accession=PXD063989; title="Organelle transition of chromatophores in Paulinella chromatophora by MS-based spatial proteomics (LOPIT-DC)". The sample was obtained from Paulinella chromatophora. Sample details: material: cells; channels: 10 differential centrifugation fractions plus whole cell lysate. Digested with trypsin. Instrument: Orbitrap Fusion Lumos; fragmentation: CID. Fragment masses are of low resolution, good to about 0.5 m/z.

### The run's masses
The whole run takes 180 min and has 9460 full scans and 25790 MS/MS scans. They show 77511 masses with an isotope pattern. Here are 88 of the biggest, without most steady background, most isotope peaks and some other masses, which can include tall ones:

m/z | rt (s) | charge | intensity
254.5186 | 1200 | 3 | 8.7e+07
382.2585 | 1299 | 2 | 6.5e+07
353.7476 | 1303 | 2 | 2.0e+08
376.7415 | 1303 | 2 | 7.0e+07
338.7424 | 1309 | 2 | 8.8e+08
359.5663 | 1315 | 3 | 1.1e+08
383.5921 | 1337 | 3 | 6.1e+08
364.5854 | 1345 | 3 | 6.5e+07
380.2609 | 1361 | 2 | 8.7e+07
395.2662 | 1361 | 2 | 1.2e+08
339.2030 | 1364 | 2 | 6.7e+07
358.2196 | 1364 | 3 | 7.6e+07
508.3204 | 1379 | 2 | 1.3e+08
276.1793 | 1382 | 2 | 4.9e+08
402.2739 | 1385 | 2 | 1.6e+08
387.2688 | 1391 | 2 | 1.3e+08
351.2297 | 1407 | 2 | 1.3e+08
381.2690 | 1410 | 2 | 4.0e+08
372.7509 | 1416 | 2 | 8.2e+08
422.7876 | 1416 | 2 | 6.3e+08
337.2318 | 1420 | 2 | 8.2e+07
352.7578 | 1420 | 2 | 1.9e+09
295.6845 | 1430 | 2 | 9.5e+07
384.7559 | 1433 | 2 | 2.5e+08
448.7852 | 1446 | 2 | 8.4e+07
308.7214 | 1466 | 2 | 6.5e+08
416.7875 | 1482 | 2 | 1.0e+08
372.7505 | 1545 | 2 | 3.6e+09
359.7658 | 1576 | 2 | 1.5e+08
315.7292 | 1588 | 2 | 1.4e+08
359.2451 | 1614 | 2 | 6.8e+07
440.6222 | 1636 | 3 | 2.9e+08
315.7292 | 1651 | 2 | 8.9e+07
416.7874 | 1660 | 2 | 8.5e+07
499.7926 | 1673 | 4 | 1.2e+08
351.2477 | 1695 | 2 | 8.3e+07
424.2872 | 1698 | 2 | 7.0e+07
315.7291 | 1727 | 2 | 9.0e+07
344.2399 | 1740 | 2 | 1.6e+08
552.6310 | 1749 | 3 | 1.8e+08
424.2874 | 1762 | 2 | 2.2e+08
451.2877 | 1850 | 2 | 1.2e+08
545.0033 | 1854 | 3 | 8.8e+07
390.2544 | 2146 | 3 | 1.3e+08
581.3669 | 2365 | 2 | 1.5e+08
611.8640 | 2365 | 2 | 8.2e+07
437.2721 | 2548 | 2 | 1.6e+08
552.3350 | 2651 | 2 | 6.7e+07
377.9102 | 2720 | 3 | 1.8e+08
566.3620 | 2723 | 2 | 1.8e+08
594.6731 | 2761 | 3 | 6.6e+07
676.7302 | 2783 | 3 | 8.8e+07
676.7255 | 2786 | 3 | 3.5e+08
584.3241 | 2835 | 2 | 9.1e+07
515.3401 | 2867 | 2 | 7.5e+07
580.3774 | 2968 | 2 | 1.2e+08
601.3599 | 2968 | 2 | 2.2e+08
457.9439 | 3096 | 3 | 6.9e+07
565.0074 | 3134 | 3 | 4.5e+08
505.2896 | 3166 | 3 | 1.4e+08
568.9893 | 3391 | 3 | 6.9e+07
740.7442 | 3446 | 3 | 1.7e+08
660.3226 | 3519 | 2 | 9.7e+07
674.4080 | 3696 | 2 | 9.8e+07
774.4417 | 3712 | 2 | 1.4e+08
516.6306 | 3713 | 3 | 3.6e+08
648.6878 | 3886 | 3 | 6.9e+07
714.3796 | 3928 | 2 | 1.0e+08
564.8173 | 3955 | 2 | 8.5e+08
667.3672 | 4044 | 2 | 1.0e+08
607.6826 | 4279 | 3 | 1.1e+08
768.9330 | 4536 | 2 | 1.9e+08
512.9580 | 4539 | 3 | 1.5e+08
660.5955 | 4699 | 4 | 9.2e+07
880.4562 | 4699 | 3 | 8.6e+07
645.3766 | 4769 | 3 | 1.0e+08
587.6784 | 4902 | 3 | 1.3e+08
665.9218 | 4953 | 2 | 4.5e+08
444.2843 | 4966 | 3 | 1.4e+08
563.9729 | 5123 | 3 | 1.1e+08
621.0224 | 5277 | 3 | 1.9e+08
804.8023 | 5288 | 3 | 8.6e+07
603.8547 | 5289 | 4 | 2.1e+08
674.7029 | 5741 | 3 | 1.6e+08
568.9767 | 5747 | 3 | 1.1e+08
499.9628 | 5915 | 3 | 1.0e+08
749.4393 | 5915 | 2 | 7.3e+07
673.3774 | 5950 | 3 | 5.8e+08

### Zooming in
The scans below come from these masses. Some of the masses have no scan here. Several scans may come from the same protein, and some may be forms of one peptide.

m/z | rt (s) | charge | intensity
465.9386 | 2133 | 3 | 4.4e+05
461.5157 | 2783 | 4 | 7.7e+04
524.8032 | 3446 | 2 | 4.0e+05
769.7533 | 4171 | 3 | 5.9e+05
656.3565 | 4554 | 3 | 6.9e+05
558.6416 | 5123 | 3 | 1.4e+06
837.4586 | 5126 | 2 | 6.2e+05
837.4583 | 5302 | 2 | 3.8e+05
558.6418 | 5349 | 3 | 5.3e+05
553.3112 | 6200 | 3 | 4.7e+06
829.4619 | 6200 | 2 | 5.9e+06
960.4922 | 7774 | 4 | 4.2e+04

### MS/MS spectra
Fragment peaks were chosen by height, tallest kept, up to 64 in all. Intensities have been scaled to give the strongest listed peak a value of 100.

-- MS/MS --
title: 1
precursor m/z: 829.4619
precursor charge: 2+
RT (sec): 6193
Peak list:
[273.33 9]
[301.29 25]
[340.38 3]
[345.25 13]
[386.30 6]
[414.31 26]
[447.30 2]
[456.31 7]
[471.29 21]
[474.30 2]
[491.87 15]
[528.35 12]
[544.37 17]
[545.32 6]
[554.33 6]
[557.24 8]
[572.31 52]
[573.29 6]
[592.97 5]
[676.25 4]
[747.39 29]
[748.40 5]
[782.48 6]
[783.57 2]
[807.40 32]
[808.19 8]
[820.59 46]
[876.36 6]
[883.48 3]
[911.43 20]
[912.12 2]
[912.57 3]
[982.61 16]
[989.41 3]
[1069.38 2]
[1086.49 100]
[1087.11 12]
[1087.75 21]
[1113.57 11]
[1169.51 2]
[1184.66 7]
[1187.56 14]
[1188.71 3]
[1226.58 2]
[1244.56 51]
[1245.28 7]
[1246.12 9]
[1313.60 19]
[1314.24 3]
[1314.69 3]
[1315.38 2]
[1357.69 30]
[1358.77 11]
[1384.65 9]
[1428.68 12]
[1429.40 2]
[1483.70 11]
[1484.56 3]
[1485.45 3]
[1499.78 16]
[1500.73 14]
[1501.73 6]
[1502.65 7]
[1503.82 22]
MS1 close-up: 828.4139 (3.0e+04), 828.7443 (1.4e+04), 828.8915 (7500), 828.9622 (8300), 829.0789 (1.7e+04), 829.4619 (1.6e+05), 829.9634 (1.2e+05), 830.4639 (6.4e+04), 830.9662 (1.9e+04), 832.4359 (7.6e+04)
Assigned peaks: a1 273.33, b1 301.29, y3 345.25, a2 386.30, b2 414.31, y4-H2O 456.31, b3 471.29, y4 474.30, y5-NH3 528.35, a4 544.37, y5 545.32, b4-H2O 554.33, b4 572.31, b4 iso1 573.29, y6 676.25, y7 747.39, y7 iso1 748.40, b6 782.48, b6 iso1 783.57, precursor-H2O++ 820.59, y8 876.36, a7 883.48, b7 911.43, b8 982.61, y9 989.41, y10 1086.49, b9 1113.57, y11-H2O 1169.51, b10 1184.66, y11 1187.56, y11 iso1 1188.71, y12-H2O 1226.58, y12 1244.56, b11 1313.60, y13 1357.69, y13 iso1 1358.77, b12 1384.65, b13 1483.70, b13 iso1 1484.56
Best match: (tmt)-ALGTPLEAMAEAVR (0.99)
From: Allophycocyanin alpha chain (apcA, B1X3X7, Paulinella chromatophora)

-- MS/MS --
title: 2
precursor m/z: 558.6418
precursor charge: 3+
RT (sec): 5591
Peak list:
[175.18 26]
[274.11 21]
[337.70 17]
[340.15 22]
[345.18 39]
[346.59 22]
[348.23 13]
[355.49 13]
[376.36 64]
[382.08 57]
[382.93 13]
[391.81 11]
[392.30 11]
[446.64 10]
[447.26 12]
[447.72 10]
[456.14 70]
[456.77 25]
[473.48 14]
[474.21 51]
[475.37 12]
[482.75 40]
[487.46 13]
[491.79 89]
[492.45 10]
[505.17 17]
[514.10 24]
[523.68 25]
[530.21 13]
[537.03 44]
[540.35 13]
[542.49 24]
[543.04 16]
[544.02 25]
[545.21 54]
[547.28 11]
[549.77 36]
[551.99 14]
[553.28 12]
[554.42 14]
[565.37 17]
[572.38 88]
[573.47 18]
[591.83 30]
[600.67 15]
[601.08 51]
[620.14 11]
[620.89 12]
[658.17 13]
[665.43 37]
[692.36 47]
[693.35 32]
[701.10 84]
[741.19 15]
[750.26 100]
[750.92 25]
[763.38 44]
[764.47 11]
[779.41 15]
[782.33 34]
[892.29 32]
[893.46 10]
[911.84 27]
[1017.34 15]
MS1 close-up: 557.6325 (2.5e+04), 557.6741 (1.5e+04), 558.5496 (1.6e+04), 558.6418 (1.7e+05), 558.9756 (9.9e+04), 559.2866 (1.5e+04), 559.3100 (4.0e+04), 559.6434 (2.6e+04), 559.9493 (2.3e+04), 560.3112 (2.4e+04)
Relative to scan 1, this peptide measures about 15.99 Da heavier. Shared peaks include that scan's b4, b6, y3, y4 and y5. Moved by the same mass: that scan's y6 to 692.36, y7 to 763.38, y8 to 892.29.
Assigned peaks: y1 175.18, y2 274.11, y3 345.18, y7++ 382.08, y8++ 446.64, b7++ 456.14, y4 474.21, y4 iso1 475.37, b8-H2O++ 482.75, b8++ 491.79, y5 545.21, y10++ 551.99, b4-H2O 554.42, b9++ 565.37, b4 572.38, b4 iso1 573.47, b10-H2O++ 591.83, b10++ 601.08, b11++ 665.43, y6 692.36, b12++ 701.10, b13++ 750.26, y7 763.38, b6 782.33, y8 892.29, y8 iso1 893.46
Best match: (tmt)-ALGTPLEAM(ox)AEAVR (0.99)
From: Allophycocyanin alpha chain (apcA, B1X3X7, Paulinella chromatophora)

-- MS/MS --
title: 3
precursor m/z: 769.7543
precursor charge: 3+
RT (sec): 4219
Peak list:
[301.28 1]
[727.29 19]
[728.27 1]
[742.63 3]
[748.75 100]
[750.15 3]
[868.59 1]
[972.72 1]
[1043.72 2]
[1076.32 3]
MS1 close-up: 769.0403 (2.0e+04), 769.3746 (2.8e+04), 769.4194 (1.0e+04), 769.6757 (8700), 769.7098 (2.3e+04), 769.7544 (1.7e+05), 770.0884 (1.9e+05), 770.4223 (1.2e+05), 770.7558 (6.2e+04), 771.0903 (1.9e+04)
Assigned peaks: b1 301.28, b13++ 750.15
Best match: (tmt)-ALGTPLEAM(ox)AEAVREM(ox)K(tmt) (0.60)
From: Allophycocyanin alpha chain (apcA, B1X3X7, Paulinella chromatophora), if the peptide is right

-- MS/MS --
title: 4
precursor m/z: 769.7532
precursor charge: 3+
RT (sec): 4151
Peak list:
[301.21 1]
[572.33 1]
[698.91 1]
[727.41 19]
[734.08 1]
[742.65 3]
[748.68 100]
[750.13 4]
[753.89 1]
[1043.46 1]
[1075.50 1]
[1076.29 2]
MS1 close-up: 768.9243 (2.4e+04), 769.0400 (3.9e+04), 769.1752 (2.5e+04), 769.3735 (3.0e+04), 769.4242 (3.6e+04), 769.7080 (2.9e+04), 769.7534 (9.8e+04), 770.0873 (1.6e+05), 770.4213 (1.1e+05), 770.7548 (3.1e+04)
Assigned peaks: b1 301.21, b4 572.33, b13++ 750.13
Best match: (tmt)-ALGTPLEAM(ox)AEAVREM(ox)K(tmt) (0.60)
From: Allophycocyanin alpha chain (apcA, B1X3X7, Paulinella chromatophora), if the peptide is right

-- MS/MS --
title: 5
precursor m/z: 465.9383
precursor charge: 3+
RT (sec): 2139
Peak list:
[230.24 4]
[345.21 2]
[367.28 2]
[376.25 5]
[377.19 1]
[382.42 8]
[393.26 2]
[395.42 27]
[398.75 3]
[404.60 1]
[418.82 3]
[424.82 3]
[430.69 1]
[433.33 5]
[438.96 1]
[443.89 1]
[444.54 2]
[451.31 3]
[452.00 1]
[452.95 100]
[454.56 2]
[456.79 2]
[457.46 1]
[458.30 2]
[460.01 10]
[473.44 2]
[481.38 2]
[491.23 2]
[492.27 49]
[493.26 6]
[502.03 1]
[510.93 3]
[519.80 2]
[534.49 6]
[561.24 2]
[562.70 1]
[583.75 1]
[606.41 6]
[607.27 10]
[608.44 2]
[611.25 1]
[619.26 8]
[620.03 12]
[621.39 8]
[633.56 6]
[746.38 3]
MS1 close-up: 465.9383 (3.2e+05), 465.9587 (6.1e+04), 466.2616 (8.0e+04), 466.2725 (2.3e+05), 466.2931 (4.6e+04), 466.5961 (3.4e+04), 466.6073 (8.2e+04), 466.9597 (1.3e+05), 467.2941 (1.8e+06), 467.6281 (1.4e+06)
Assigned peaks: y1 376.25, b4++ 382.42, y5++ 395.42, y2 433.33, y6++ 452.95, precursor-H2O+++ 460.01, b2 492.27, b2 iso1 493.26, y3 534.49, b3 607.27, b3 iso1 608.44, y4 633.56, b4-NH3 746.38
Best match: (tmt)-FDDRVTGK(tmt) (0.99)
From: Acetolactate synthase (ilvG, B1X5T2, Paulinella chromatophora)

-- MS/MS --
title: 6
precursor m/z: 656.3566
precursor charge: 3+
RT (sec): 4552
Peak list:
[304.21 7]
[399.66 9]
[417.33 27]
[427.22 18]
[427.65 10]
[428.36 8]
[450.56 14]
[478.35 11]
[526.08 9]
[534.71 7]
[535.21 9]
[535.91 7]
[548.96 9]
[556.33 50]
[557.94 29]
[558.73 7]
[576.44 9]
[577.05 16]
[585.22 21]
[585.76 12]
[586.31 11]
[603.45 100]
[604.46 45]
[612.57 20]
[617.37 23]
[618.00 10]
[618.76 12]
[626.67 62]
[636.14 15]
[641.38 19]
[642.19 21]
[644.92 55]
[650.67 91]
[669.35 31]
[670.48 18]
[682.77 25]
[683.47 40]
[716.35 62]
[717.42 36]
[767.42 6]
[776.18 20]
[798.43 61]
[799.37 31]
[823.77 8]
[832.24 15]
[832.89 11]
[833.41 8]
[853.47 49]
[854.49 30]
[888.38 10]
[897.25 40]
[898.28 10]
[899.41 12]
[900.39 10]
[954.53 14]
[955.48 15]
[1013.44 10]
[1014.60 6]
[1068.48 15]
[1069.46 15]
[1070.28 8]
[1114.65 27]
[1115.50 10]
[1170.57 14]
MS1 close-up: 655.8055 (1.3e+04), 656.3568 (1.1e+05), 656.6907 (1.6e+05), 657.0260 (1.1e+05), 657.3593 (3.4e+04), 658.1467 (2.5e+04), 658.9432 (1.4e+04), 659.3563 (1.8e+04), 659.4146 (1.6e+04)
Assigned peaks: y2 304.21, y3 417.33, y6++ 427.22, b7++ 450.56, y8++ 535.21, b9-H2O++ 548.96, b4 556.33, b9++ 557.94, y9++ 585.76, y4 603.45, y4 iso1 604.46, b10-H2O++ 617.37, b10++ 626.67, precursor-H2O+++ 650.67, b5 669.35, b5 iso1 670.48, b11++ 682.77, y5 716.35, y5 iso1 717.42, b12++ 776.18, b6 798.43, b6 iso1 799.37, y6 853.47, y6 iso1 854.49, b14++ 897.25, b7 899.41, y7 954.53, b8 1013.44, b8 iso1 1014.60, y8 1068.48, b9 1114.65, b9 iso1 1115.50
Best match: (tmt)-GPTALETNTHLWLER (0.99)
From: Acetolactate synthase (ilvG, B1X5T2, Paulinella chromatophora)

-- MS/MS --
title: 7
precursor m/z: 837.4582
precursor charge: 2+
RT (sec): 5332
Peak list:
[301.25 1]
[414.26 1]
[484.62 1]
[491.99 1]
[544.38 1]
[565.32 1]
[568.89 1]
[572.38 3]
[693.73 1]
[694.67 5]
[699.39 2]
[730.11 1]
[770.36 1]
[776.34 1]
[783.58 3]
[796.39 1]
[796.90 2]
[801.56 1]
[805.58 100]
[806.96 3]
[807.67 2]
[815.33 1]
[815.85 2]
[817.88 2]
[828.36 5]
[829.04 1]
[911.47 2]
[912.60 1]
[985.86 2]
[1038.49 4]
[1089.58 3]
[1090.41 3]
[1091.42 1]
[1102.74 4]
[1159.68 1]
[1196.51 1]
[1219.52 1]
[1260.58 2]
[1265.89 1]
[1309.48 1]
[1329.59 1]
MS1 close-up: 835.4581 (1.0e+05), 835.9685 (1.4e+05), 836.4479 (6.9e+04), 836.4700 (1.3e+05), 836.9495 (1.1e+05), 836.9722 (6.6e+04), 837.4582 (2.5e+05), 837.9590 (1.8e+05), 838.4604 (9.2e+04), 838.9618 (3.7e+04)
Assigned peaks: b4 572.38, precursor-H2O++ 828.36, y10 1102.74
Best match: (tmt)-ALGTPLEAM(ox)AEAVR (0.90)
From: Allophycocyanin alpha chain (apcA, B1X3X7, Paulinella chromatophora)

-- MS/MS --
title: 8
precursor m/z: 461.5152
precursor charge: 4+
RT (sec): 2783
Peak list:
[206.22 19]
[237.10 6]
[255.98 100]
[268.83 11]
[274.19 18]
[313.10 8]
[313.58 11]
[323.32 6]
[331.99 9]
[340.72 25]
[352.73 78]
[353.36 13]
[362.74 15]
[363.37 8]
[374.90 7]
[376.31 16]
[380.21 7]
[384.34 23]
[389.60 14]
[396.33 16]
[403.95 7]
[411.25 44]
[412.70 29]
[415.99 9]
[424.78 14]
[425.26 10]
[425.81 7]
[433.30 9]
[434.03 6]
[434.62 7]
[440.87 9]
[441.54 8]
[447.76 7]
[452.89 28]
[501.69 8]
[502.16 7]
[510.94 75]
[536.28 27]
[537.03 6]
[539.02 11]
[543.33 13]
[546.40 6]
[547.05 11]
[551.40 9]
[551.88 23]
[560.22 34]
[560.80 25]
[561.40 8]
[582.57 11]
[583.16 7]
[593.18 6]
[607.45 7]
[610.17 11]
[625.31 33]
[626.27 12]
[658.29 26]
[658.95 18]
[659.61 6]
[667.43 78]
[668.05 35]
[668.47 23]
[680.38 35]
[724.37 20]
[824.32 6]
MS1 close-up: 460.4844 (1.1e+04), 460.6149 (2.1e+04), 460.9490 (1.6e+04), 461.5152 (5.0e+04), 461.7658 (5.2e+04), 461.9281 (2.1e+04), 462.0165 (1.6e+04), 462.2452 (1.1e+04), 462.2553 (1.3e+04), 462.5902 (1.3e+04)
Assigned peaks: y3++ 206.22, y2 274.19, b4++ or y9+++ 340.72, y6++ 362.74, b5++ 384.34, y3 411.25, b6++ or y7++ 412.70, b8++ 510.94, y10++ 539.02, b3 543.33, b9++ 560.22, y11++ 582.57, b10++ 610.17, y5 625.31, y5 iso1 626.27, b11++ 667.43, b4 680.38, y6 724.37, b6 824.32
Best match: (tmt)-ALEHSGPVVVDVHVR (0.99)
From: Acetolactate synthase (ilvG, B1X5T2, Paulinella chromatophora)

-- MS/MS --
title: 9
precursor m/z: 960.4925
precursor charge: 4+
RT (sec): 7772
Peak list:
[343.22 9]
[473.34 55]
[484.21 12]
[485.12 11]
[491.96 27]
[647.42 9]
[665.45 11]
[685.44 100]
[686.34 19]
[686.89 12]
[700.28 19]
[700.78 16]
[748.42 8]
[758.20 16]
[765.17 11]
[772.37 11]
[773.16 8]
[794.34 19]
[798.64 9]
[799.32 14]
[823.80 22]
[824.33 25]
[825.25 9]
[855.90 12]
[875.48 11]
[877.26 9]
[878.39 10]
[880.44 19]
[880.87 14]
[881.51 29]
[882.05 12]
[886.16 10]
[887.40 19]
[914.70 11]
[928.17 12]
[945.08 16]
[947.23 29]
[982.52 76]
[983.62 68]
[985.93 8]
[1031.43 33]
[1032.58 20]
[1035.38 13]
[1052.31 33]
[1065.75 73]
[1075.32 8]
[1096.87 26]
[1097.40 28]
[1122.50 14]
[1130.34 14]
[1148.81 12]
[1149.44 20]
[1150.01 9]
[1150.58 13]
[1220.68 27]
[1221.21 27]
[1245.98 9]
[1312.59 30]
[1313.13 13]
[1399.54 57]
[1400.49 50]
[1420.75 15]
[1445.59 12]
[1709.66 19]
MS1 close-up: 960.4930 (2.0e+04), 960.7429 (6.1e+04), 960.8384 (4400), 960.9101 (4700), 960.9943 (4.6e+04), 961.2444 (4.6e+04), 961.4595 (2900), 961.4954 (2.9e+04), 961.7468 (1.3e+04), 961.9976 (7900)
Assigned peaks: y4++ 343.22, y2 473.34, y7++ 491.96, y4 685.44, y4 iso1 686.34, y5 772.37, y14++ 880.44, b6 887.40, y7 982.52, b17-H2O++ 1031.43, y18++ 1065.75, b18++ 1096.87, y19++ 1122.50, b8 1149.44, y21++ 1220.68, b9 1312.59, b10 1399.54, b10 iso1 1400.49, b13 1709.66
Best match: (tmt)-DVGQEEFDYSPVNPSSVIPVGFTYPLSPDPK(tmt) (0.90)
From: Acetolactate synthase (ilvG, B1X5T2, Paulinella chromatophora)

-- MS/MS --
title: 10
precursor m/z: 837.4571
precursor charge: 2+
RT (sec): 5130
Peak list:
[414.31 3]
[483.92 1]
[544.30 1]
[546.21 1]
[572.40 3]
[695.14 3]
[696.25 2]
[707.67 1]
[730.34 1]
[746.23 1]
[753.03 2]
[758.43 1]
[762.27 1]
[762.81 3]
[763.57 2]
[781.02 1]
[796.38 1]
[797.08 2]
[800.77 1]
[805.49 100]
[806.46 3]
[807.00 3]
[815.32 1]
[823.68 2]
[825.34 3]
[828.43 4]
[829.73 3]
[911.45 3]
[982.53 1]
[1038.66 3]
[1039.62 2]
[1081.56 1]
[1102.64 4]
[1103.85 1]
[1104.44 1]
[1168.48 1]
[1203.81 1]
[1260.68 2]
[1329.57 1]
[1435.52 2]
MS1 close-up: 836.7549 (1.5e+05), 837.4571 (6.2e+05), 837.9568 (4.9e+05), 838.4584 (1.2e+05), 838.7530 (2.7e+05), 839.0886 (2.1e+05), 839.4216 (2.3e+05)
Relative to scan 1, this peptide measures about 15.99 Da heavier. The peaks in common include that scan's b2, b4 and b7. Moved by the same mass: scan 1's y10 to 1102.64, y12 to 1260.68.
Assigned peaks: b2 414.31, b4 572.40, precursor-H2O++ 828.43, b7 911.45, y10 1102.64, y12 1260.68
Best match: (tmt)-ALGTPLEAM(ox)AEAVR (0.90)
From: Allophycocyanin alpha chain (apcA, B1X3X7, Paulinella chromatophora)

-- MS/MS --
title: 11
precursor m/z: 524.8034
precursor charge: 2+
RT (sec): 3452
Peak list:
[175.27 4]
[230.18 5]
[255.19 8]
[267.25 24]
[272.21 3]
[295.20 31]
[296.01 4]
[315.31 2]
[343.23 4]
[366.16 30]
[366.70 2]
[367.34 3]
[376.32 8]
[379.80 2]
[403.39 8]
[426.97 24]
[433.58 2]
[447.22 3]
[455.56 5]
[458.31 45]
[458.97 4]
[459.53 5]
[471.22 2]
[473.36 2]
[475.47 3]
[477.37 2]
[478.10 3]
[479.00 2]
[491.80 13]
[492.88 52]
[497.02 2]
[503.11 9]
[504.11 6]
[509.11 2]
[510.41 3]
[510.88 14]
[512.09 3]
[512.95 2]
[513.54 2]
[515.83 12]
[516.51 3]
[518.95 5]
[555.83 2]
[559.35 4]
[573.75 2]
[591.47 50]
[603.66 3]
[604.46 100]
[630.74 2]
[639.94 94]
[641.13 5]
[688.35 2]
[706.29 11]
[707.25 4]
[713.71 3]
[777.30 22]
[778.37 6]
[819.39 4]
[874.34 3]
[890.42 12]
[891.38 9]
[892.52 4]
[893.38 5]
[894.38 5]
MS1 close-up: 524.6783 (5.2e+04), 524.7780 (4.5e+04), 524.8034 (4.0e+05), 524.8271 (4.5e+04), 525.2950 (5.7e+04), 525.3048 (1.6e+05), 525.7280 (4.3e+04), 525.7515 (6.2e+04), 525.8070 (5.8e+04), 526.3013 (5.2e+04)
Assigned peaks: y2-NH3 255.19, y2 272.21, a1 315.31, b2 458.31, precursor-H2O++ 515.83, b3 559.35, y5 591.47, y6 or b4 706.29, b5 777.30, b5 iso1 778.37, b6 874.34
Best match: (tmt)-LDTFAPR (0.95)
From: Acetolactate synthase (ilvG, B1X5T2, Paulinella chromatophora)

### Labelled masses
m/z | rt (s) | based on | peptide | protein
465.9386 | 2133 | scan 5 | (tmt)-FDDRVTGK(tmt) | ilvG
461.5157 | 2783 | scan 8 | (tmt)-ALEHSGPVVVDVHVR | ilvG
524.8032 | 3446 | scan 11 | (tmt)-LDTFAPR | ilvG
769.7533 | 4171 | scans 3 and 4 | (tmt)-ALGTPLEAM(ox)AEAVREM(ox)K(tmt) (uncertain) | apcA, if the peptide is right
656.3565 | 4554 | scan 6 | (tmt)-GPTALETNTHLWLER | ilvG
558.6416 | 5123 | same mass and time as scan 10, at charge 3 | (tmt)-ALGTPLEAM(ox)AEAVR | apcA
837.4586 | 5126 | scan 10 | (tmt)-ALGTPLEAM(ox)AEAVR | apcA
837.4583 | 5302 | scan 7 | (tmt)-ALGTPLEAM(ox)AEAVR | apcA
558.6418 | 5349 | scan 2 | (tmt)-ALGTPLEAM(ox)AEAVR | apcA
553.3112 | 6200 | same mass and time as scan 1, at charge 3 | (tmt)-ALGTPLEAMAEAVR | apcA
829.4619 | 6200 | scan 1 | (tmt)-ALGTPLEAMAEAVR | apcA
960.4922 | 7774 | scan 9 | (tmt)-DVGQEEFDYSPVNPSSVIPVGFTYPLSPDPK(tmt) | ilvG

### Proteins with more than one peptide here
- Scans 5, 6, 8, 9 and 11: 5 peptides of Acetolactate synthase (ilvG, B1X5T2, Paulinella chromatophora). These scans cover residues 157-187, 276-290, 329-343 and 520-534 of its 590 residues.